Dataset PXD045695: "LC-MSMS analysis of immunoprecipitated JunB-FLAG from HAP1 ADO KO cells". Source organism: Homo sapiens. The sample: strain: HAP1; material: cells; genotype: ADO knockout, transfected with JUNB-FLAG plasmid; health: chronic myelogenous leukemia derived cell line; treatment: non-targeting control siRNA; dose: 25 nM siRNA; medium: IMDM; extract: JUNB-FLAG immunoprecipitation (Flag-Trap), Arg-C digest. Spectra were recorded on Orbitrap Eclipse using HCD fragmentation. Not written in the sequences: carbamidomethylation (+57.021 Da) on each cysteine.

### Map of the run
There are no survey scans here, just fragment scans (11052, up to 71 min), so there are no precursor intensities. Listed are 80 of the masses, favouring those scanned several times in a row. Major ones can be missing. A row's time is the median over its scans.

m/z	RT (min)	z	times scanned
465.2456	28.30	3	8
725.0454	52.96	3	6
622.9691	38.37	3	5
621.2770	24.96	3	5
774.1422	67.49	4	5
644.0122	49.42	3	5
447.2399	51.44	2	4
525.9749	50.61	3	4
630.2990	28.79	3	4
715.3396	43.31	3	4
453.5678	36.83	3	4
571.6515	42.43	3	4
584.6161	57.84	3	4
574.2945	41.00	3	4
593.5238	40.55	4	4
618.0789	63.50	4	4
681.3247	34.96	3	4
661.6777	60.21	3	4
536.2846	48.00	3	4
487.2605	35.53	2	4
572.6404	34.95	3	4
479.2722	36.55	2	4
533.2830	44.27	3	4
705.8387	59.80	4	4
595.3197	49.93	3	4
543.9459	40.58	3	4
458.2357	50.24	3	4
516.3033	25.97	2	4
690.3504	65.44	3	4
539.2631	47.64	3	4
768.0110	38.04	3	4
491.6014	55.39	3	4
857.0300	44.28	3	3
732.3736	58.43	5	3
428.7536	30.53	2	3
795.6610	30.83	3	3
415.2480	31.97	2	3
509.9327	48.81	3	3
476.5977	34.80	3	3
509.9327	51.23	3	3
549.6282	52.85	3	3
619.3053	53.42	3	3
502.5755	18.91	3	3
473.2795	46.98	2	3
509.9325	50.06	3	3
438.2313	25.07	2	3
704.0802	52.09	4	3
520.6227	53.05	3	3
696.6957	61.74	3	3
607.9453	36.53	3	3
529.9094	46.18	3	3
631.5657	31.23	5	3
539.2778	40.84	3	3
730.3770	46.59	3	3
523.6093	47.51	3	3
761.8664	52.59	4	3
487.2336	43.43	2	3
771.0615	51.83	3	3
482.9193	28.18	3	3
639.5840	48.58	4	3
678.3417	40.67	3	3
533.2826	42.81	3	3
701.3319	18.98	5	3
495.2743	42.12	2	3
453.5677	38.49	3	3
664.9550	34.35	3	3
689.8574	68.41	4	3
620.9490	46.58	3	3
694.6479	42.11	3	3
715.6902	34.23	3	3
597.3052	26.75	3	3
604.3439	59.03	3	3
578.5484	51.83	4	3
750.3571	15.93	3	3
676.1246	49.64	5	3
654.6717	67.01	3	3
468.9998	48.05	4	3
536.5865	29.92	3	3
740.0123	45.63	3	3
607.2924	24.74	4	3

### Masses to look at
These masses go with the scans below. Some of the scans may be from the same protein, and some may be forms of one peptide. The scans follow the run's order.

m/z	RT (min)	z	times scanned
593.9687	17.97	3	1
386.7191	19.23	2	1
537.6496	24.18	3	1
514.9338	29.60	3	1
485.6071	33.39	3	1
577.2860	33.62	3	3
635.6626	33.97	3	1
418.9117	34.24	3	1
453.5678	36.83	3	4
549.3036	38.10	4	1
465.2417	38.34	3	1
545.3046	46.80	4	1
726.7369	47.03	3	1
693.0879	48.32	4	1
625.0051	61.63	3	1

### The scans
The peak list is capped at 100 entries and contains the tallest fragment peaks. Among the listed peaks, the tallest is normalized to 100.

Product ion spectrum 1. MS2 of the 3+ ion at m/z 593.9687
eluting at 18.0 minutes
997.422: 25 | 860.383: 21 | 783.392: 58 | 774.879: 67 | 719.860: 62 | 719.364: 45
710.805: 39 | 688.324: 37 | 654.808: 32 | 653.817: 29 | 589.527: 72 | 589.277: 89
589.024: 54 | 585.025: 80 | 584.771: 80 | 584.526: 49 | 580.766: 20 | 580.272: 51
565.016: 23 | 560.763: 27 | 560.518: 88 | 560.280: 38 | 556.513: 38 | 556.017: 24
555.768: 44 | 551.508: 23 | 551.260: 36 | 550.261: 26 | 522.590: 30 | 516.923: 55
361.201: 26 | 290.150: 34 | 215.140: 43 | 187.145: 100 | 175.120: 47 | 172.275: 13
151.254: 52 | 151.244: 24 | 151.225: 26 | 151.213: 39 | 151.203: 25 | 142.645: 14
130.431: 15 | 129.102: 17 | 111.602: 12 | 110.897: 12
Peptide: TLQIQKAHGDHMASSR - probable
Protein: Probable ATP-dependent RNA helicase DDX20 (DDX20, Q9UHI6)
Ion assignments:
175.120 → y1
187.145 → a2
215.140 → b2
551.260 → y5
653.817 → y12-H2O++
688.324 → y6
719.364 → y13++
719.860 → y13++ isotope
774.879 → y14-NH3++
783.392 → y14++
860.383 → y8
997.422 → y9

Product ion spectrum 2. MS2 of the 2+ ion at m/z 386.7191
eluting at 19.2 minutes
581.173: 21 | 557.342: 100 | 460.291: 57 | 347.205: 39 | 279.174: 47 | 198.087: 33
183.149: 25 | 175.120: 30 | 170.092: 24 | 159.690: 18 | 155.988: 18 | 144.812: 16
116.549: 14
Peptide: QSPLATR - confident
Protein: Peroxisomal membrane protein PEX14 (PEX14, O75381)
Ion assignments:
175.120 → y1
198.087 → b2-H2O
279.174 → y5++
347.205 → y3
460.291 → y4
557.342 → y5

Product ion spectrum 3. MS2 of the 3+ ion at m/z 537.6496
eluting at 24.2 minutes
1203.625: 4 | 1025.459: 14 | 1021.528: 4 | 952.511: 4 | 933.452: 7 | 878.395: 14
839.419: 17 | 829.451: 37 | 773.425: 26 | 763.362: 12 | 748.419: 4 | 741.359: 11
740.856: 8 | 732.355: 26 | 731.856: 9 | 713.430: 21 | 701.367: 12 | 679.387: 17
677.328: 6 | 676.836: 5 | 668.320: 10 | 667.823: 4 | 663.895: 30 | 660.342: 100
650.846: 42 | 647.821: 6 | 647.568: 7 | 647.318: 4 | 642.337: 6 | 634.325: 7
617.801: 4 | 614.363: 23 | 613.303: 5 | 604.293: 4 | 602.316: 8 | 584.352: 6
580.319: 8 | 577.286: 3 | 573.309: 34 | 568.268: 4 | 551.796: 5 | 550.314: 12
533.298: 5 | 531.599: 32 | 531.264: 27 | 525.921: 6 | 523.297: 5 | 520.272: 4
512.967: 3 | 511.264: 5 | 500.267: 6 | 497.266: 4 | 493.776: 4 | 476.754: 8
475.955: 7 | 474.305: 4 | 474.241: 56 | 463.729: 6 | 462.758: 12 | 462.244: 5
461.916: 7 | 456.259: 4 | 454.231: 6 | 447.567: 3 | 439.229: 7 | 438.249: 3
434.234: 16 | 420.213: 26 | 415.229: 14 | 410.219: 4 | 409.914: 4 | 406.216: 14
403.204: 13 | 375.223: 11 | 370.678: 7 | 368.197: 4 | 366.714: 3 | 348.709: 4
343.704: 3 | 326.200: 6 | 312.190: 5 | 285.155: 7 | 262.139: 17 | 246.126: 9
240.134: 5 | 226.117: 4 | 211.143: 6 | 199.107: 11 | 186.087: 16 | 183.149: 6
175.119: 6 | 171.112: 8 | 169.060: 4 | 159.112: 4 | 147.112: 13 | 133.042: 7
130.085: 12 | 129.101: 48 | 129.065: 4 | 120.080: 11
Peptide: GQVVKIIRPSETAGR - probable
Protein: DNA-directed RNA polymerases I, II, and III subunit RPABC1 (POLR2E, P19388)
Ion assignments:
169.060 → b2-NH3
175.119 → y1
186.087 → b2
285.155 → b3
475.955 → y13+++
493.776 → y9++
550.314 → y10++
614.363 → y11++
663.895 → y12++
713.430 → y13++

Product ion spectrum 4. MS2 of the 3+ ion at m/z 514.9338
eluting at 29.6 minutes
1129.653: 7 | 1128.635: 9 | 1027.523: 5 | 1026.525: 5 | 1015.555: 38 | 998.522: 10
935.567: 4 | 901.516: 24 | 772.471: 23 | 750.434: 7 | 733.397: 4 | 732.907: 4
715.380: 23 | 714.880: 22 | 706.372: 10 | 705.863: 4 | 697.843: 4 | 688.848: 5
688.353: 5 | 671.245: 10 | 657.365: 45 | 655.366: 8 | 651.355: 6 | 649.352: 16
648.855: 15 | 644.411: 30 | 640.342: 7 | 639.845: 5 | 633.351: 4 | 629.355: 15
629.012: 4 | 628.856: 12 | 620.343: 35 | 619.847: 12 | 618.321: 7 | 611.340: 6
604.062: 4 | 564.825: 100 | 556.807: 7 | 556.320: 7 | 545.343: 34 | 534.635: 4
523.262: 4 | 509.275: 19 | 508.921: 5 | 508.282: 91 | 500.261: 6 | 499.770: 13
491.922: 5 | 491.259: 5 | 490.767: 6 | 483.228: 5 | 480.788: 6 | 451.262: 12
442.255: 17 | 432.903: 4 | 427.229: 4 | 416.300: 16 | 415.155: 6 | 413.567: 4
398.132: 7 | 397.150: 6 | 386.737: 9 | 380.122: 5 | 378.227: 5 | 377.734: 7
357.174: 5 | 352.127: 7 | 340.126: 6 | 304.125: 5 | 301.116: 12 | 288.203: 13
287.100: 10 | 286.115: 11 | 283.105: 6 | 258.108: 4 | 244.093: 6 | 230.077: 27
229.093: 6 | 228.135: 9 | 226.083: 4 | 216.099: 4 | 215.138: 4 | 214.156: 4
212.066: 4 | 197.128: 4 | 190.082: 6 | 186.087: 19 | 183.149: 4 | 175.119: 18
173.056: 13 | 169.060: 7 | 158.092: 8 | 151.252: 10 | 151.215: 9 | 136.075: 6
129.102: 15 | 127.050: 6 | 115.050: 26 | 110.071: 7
Peptide: GGDGQINEQVEKLR - confident
Protein: Peroxisomal membrane protein PEX14 (PEX14, O75381)
Ion assignments:
115.050 → b2
158.092 → y1-NH3
173.056 → internal GD
175.119 → y1
186.087 → internal GQ
212.066 → b3-H2O
216.099 → internal NE-CO
226.083 → internal NE-H2O
228.135 → internal IN
230.077 → b3
244.093 → internal NE
258.108 → internal EQ
287.100 → b4
288.203 → y2
301.116 → internal DGQ
377.734 → y6-H2O++
378.227 → y6-NH3++
386.737 → y6++
397.150 → b5-H2O
398.132 → b5-NH3
415.155 → b5
416.300 → y3
442.255 → y7-H2O++
451.262 → y7++
499.770 → y8-NH3++
508.282 → y8++
545.343 → y4
556.320 → y9-NH3++
564.825 → y9++
619.847 → y10-H2O++
620.343 → y10-NH3++
628.856 → y10++
629.355 → y10++ isotope
644.411 → y5
648.855 → y11-NH3++
649.352 → y11-NH3++ isotope
657.365 → y11++
705.863 → y12-H2O++
706.372 → y12-NH3++
714.880 → y12++
715.380 → y12++ isotope
772.471 → y6
901.516 → y7
998.522 → y8-NH3
1015.555 → y8
1128.635 → y9

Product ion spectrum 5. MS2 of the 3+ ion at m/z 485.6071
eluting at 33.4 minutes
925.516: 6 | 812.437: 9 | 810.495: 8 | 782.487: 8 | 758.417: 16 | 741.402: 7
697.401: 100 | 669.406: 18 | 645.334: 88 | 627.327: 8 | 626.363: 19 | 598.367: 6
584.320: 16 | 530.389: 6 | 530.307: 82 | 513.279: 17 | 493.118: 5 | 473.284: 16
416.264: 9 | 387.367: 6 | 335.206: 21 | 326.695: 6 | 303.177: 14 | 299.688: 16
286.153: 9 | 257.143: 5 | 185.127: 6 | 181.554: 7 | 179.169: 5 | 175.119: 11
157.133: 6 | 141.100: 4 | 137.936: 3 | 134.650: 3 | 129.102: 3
Peptide: LQRDLALDGGLQR - confident
Protein: Partitioning defective 6 homolog gamma (PARD6G, Q9BYG4)
Ion assignments:
157.133 → internal LA-CO
175.119 → y1
185.127 → internal LA
257.143 → b4++
286.153 → y2-NH3
303.177 → y2
416.264 → y3
473.284 → y4
513.279 → b4
530.307 → y5
598.367 → a5
626.363 → b5
627.327 → y6-H2O
645.334 → y6
669.406 → a6
697.401 → b6
758.417 → y7
782.487 → a7
810.495 → b7
812.437 → y8-NH3
925.516 → b8

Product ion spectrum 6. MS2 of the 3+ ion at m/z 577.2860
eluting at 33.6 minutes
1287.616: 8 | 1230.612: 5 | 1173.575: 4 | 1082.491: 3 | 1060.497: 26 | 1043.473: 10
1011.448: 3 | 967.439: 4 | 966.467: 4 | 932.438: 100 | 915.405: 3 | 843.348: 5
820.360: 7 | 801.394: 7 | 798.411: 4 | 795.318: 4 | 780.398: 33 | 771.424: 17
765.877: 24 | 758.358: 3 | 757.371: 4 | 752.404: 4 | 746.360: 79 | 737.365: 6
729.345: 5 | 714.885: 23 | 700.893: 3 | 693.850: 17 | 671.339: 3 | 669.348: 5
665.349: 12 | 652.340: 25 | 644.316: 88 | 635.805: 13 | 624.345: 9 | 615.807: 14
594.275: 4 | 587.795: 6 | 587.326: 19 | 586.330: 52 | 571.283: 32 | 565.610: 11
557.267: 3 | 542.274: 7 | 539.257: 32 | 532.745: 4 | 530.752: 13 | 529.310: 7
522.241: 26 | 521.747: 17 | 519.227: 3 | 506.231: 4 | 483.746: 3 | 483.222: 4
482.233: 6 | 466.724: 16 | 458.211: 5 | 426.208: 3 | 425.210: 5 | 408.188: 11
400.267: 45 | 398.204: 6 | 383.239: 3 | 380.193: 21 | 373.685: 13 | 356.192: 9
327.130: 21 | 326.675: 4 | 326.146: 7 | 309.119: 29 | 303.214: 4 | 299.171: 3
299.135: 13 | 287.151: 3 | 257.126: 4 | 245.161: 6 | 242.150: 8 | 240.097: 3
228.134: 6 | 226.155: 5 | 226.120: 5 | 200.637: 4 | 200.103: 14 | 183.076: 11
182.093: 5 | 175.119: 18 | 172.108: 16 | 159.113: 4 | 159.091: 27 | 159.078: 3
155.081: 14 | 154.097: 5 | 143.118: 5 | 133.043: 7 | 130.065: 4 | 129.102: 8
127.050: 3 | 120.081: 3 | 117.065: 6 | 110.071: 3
Peptide: QAGSVGGLQWCGEPKR - confident
Protein: Mini-chromosome maintenance complex-binding protein (MCMBP, Q9BTE3)
Ion assignments:
133.043 → imm(C(cam))
159.091 → imm(W)
172.108 → a2
175.119 → y1
182.093 → b2-H2O
183.076 → b2-NH3
200.103 → b2
200.637 → y3++
226.155 → internal PK
228.134 → internal GGL
240.097 → b3-NH3
242.150 → internal LQ
257.126 → b3
299.171 → internal GLQ
303.214 → y2
326.146 → b4-H2O
327.130 → b4-NH3
356.192 → internal GGLQ
373.685 → y6++
383.239 → y3-NH3
400.267 → y3
425.210 → b5-H2O
458.211 → y7-NH3++
466.724 → y7++
482.233 → b6-H2O
483.222 → b6-NH3
521.747 → y8-H2O++
522.241 → y8-NH3++
529.310 → y4
530.752 → y8++
539.257 → b7-H2O
557.267 → b7
571.283 → precursor-H2O+++
586.330 → y5
615.807 → y10++
635.805 → y11-NH3++
644.316 → y11++
652.340 → b8-H2O
693.850 → y12++
737.365 → y13++
746.360 → y6
757.371 → y14-NH3++
765.877 → y14++
780.398 → b9-H2O
798.411 → b9
801.394 → y15++
915.405 → y7-NH3
932.438 → y7
1043.473 → y8-NH3
1060.497 → y8
1173.575 → y9
1230.612 → y10
1287.616 → y11

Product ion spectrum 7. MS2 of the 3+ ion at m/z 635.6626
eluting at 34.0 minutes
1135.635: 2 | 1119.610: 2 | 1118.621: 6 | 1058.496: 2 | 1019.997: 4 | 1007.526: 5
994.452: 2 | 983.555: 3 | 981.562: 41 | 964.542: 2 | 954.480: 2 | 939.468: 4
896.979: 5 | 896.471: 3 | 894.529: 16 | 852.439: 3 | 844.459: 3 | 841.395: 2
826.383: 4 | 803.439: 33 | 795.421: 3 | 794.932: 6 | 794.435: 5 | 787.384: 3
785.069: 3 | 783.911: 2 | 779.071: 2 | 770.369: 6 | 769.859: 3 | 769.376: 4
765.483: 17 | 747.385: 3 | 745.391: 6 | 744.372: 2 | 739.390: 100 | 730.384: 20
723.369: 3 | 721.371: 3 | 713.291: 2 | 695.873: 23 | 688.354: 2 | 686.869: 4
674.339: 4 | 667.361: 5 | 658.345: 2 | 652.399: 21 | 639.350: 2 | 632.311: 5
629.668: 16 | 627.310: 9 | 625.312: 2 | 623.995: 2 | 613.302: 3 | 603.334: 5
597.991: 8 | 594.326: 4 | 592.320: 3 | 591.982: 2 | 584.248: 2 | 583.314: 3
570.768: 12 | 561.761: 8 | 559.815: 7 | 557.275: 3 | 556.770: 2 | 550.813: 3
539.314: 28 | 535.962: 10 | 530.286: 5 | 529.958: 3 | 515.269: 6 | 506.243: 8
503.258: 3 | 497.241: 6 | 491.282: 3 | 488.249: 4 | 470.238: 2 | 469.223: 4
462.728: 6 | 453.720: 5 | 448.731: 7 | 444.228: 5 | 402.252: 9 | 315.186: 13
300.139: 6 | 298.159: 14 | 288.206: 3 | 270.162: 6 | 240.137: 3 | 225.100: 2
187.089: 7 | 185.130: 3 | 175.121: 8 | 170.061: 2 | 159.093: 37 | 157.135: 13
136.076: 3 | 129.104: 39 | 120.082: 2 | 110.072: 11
Peptide: [+42.0106]-AWKSGGASHSELIHNLR - confident
Protein: Protein-L-isoaspartate(D-aspartate) O-methyltransferase (PCMT1, P22061)
Ion assignments:
110.072 → imm(H)
159.093 → imm(W)
175.121 → y1
225.100 → internal SH
270.162 → y4++
288.206 → y2
300.139 → b2
315.186 → internal WK
402.252 → y3
453.720 → b9-H2O++
462.728 → b9++
491.282 → y8++
497.241 → b10-H2O++
506.243 → b10++
515.269 → b4
535.962 → y15+++
539.314 → y4
550.813 → y9-H2O++
559.815 → y9++
561.761 → b11-H2O++
570.768 → b11++
594.326 → y10-H2O++
597.991 → y16+++
603.334 → y10++
627.310 → b12++
629.668 → precursor-H2O+++
652.399 → y5
667.361 → y12++
686.869 → y13-H2O++
695.873 → y13++
730.384 → y14-H2O++
739.390 → y14++
765.483 → y6
769.376 → b8-H2O
787.384 → b8
794.435 → y15-H2O++
794.932 → y15-NH3++
803.439 → y15++
894.529 → y7
896.471 → y16++
896.979 → y16++ isotope
964.542 → y8-NH3
981.562 → y8
994.452 → b10-NH3
1118.621 → y9

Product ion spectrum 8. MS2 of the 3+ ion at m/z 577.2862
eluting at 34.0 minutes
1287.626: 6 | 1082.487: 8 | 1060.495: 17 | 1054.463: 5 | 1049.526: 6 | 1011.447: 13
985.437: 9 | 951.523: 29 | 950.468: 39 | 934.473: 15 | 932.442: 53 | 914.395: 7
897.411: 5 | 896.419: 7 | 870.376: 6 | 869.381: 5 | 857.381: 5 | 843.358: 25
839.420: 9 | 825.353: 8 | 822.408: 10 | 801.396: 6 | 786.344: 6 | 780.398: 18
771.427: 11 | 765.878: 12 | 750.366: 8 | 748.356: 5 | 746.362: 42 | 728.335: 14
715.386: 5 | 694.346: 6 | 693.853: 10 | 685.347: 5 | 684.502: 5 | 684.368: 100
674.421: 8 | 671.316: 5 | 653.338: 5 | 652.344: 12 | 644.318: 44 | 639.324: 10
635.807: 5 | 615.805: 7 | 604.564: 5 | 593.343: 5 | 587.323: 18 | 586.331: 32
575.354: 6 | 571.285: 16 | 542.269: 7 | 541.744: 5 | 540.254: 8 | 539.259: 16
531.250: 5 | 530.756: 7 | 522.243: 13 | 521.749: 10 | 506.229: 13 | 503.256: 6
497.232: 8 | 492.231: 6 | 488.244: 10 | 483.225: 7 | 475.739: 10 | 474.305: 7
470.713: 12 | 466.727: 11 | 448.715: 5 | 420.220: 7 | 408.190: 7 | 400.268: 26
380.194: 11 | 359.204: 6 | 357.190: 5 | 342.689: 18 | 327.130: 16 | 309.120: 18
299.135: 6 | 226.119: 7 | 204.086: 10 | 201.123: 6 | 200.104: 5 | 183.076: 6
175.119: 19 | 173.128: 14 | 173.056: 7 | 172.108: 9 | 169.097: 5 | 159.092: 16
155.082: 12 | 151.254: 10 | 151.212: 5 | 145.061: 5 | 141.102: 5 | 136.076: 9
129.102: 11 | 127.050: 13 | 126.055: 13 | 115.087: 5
The same precursor as scan 6 and at about the same time. Shared peaks include that scan's y8, y8++, y10++, y11, y11++, y12++, y14++ and y15++.
Peptide: QAGSVGGLQWCGEPKR - confident
Protein: Mini-chromosome maintenance complex-binding protein (MCMBP, Q9BTE3)
Ion assignments:
159.092 → imm(W)
172.108 → a2
175.119 → y1
183.076 → b2-NH3
200.104 → b2
327.130 → b4-NH3
400.268 → y3
466.727 → y7++
483.225 → b6-NH3
521.749 → y8-H2O++
522.243 → y8-NH3++
530.756 → y8++
539.259 → b7-H2O
571.285 → precursor-H2O+++
586.331 → y5
615.805 → y10++
635.807 → y11-NH3++
644.318 → y11++
652.344 → b8-H2O
693.853 → y12++
746.362 → y6
765.878 → y14++
780.398 → b9-H2O
801.396 → y15++
932.442 → y7
1060.495 → y8
1287.626 → y11

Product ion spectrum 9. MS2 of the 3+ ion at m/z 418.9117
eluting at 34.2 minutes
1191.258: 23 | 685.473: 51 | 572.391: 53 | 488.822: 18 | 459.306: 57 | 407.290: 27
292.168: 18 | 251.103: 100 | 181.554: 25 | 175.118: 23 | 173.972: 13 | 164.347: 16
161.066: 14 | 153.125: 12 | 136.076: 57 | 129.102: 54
Peptide: DYYKILGVKR - confident
Protein: DnaJ homolog subfamily C member 3 (DNAJC3, Q13217)
Ion assignments:
136.076 → imm(Y)
175.118 → y1
251.103 → a2
292.168 → internal YK
407.290 → y7++
459.306 → y4
488.822 → y8++
572.391 → y5
685.473 → y6

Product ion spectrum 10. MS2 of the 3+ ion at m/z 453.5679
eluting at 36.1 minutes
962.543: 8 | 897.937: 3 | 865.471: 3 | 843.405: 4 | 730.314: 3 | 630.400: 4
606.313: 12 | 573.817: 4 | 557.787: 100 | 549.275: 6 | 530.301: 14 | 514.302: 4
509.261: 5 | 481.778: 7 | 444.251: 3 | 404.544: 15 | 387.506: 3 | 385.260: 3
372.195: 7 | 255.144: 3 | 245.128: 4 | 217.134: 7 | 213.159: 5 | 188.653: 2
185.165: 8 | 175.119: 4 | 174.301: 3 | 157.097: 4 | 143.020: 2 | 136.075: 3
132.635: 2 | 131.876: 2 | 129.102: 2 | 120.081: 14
Peptide: FPPMTRDELPR - confident
Protein: Nuclear protein AMMECR1 (AMMECR1, Q9Y4X0)
Ion assignments:
120.081 → imm(F)
175.119 → y1
217.134 → a2
245.128 → b2
255.144 → y2-NH3
372.195 → y9+++
385.260 → y3
404.544 → y10+++
509.261 → y8++
514.302 → y4
549.275 → y9-NH3++
557.787 → y9++
606.313 → y10++

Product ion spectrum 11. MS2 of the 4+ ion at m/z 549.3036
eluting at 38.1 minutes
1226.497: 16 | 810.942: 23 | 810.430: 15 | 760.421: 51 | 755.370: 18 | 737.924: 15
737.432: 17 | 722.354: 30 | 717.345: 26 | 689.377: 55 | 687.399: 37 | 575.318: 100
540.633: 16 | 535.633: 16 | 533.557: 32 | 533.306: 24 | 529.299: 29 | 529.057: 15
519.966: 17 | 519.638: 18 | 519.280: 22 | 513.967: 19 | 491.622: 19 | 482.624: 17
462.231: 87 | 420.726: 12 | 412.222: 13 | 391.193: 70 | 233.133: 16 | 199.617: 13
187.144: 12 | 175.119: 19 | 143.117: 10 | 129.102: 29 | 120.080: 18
Peptide: KNGIIKTDKVFEVM[+15.9949]LATDR - probable
Protein: Protein-L-isoaspartate(D-aspartate) O-methyltransferase (PCMT1, P22061)
Ion assignments:
120.080 → imm(F)
175.119 → y1
391.193 → y3
462.231 → y4
491.622 → b13+++
533.306 → precursor-CH4SO++++
533.557 → precursor-CH4SO++++ isotope
540.633 → b14+++
575.318 → y5
687.399 → b12++
689.377 → y18+++
722.354 → y6
810.430 → b14++

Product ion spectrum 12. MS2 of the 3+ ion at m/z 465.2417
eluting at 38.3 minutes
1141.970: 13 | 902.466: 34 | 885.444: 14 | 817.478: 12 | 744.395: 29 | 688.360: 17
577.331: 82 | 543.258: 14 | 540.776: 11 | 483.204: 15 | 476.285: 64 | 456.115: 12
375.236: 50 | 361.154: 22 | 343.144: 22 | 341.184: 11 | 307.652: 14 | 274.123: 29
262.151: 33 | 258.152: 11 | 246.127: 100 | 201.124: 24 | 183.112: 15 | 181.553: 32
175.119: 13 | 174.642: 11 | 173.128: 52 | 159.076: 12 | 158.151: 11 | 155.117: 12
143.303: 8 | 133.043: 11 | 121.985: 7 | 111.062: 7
Peptide: CLSLSAGQTTLSR - confident
Protein: Mini-chromosome maintenance complex-binding protein (MCMBP, Q9BTE3)
Ion assignments:
133.043 → a1
159.076 → internal SA
173.128 → internal LS-CO
175.119 → y1
183.112 → internal LS-H2O
201.124 → internal LS
246.127 → a2
262.151 → y2
274.123 → b2
343.144 → b3-H2O
361.154 → b3
375.236 → y3
476.285 → y4
543.258 → b5-H2O
577.331 → y5
688.360 → y6-NH3
744.395 → y7-H2O
902.466 → y9-H2O

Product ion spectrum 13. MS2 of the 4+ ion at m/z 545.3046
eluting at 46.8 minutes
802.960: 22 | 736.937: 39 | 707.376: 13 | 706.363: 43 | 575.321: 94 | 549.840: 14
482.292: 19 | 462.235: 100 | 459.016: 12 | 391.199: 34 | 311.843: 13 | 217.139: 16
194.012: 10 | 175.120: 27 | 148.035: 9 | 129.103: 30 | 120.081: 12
Relative to scan 11, the neutral mass is about 16.00 Da lighter. The peaks in common include that scan's y1, y3, y4 and y5. Moved by the same mass: that scan's y6 to 706.363.
Peptide: KNGIIKTDKVFEVMLATDR - probable
Protein: Protein-L-isoaspartate(D-aspartate) O-methyltransferase (PCMT1, P22061)
Ion assignments:
120.081 → imm(F)
175.120 → y1
391.199 → y3
462.235 → y4
575.321 → y5
706.363 → y6
736.937 → b13++

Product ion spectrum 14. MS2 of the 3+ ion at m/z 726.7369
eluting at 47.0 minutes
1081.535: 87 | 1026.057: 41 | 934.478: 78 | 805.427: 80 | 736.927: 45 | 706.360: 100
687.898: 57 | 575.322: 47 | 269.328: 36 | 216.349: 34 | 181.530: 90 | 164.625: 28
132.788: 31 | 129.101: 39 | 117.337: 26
Same neutral mass as scan 13, in a different charge state and at about the same time. The peaks in common include that scan's b13++, y5 and y6.
Peptide: KNGIIKTDKVFEVMLATDR - probable
Protein: Protein-L-isoaspartate(D-aspartate) O-methyltransferase (PCMT1, P22061)
Ion assignments:
575.322 → y5
706.360 → y6
736.927 → b13++
805.427 → y7
934.478 → y8
1081.535 → y9

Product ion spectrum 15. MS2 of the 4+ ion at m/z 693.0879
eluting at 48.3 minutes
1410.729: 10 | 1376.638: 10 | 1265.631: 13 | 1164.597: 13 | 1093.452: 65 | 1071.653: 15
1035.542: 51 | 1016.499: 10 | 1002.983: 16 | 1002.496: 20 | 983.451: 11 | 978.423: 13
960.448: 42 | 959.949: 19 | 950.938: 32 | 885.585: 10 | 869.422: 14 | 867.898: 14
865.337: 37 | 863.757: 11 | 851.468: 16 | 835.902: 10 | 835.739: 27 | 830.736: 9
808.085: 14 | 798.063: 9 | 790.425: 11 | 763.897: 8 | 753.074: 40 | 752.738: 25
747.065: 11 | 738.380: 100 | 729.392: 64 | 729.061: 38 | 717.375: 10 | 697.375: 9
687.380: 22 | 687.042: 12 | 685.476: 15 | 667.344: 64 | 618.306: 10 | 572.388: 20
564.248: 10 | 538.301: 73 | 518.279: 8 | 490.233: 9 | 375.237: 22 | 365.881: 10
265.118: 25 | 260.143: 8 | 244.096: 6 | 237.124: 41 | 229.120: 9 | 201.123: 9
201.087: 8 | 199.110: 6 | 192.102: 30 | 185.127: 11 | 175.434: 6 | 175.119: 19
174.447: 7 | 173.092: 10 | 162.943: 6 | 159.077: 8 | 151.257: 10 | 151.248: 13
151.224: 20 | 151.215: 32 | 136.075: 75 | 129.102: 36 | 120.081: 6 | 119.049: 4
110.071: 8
Peptide: YTDATSKYESVMKTEPSIAEYTVR - confident
Protein: DnaJ homolog subfamily C member 3 (DNAJC3, Q13217)
Ion assignments:
136.075 → imm(Y)
173.092 → internal AT
175.119 → y1
185.127 → internal IA
201.087 → internal AE
201.123 → internal SI
237.124 → a2
260.143 → internal MK
265.118 → b2
375.237 → y3
490.233 → internal MKTE
518.279 → y9++
538.301 → y4
667.344 → y5
697.375 → y12++
738.380 → y6
835.739 → y22+++
851.468 → y7
867.898 → b15++
869.422 → y23+++
950.938 → b17-H2O++
959.949 → b17++
960.448 → b17++ isotope
1016.499 → b18++
1035.542 → y9
1164.597 → y10
1265.631 → y11

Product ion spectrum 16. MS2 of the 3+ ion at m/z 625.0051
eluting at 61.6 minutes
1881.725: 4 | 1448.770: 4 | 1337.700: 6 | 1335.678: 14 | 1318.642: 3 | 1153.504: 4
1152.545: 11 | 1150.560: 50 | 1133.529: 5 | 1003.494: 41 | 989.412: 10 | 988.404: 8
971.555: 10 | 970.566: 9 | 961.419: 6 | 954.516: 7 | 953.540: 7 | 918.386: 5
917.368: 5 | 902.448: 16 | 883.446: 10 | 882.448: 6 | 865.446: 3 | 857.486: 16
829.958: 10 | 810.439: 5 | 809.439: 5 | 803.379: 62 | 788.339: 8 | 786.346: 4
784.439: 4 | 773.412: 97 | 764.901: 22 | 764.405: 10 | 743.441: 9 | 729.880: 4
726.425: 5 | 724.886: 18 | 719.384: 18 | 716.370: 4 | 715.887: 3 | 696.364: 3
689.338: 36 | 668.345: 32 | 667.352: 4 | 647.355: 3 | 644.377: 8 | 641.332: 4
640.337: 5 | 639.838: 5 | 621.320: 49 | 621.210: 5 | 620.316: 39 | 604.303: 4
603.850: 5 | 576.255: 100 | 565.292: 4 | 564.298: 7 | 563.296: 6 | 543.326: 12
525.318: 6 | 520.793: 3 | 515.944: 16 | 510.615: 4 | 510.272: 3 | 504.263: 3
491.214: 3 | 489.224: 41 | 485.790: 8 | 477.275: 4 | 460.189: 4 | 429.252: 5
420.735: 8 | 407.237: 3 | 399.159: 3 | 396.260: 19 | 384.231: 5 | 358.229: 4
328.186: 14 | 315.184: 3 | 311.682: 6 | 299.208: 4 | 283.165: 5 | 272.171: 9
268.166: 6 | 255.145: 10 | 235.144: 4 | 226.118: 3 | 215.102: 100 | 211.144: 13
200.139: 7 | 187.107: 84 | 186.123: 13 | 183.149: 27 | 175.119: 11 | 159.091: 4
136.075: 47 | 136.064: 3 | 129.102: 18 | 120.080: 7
Peptide: DVLPLGKFTVNLSGCPR - confident
Protein: Mini-chromosome maintenance complex-binding protein (MCMBP, Q9BTE3)
Ion assignments:
120.080 → imm(F)
175.119 → y1
183.149 → internal LP-CO
186.123 → internal GK
187.107 → a2
211.144 → internal LP
215.102 → b2
255.145 → y2-NH3
268.166 → internal PLG
272.171 → y2
299.208 → internal LGK
328.186 → b3
396.260 → internal PLGK
477.275 → b9-H2O++
489.224 → y4
515.944 → y14+++
543.326 → internal PLGKF
576.255 → y5
639.838 → y11++
640.337 → y11++ isotope
644.377 → internal PLGKFT
668.345 → y12++
689.338 → y6
715.887 → y13-H2O++
716.370 → y13-NH3++
724.886 → y13++
764.405 → y14-H2O++
764.901 → y14-NH3++
773.412 → y14++
803.379 → y7
829.958 → y15++
902.448 → y8
953.540 → b9-H2O
971.555 → b9
1003.494 → y9
1133.529 → y10-NH3
1150.560 → y10
1335.678 → y12
1448.770 → y13
Likely co-fragmented peptide: WPDFNQEAYVGGTMVR/3 at m/z 623.96, with y5 563.296, y6 620.316, y7 719.384, b6 788.339, y8 882.448

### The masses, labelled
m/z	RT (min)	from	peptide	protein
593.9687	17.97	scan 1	TLQIQKAHGDHMASSR	DDX20
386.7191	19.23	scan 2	QSPLATR	PEX14
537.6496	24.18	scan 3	GQVVKIIRPSETAGR	POLR2E
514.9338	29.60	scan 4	GGDGQINEQVEKLR	PEX14
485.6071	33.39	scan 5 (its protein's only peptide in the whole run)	LQRDLALDGGLQR	PARD6G (rests on one peptide)
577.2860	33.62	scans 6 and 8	QAGSVGGLQWCGEPKR	MCMBP
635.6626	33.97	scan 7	[+42.0106]-AWKSGGASHSELIHNLR	PCMT1
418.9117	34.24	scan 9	DYYKILGVKR	DNAJC3
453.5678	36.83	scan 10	FPPMTRDELPR	AMMECR1
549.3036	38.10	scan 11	KNGIIKTDKVFEVM[+15.9949]LATDR	PCMT1
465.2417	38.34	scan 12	CLSLSAGQTTLSR	MCMBP
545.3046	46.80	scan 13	KNGIIKTDKVFEVMLATDR	PCMT1
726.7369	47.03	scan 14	KNGIIKTDKVFEVMLATDR	PCMT1
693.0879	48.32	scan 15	YTDATSKYESVMKTEPSIAEYTVR	DNAJC3
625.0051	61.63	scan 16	DVLPLGKFTVNLSGCPR	MCMBP

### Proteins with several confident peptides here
- Scans 2 and 4: 2 peptides of Peroxisomal membrane protein PEX14 (PEX14, O75381). These scans cover residues 43-49 and 352-365 of its 377 residues.
- Scans 6, 8, 12 and 16: 3 peptides of Mini-chromosome maintenance complex-binding protein (MCMBP, Q9BTE3). These scans cover residues 190-205, 382-398 and 602-614 of its 642 residues.
- Scans 7, 11, 13 and 14: 2 peptides of Protein-L-isoaspartate(D-aspartate) O-methyltransferase (PCMT1, P22061). These scans cover residues 2-37 of its 227 residues.
- Scans 9 and 15: 2 peptides of DnaJ homolog subfamily C member 3 (DNAJC3, Q13217). These scans cover residues 284-307 and 394-403 of its 504 residues.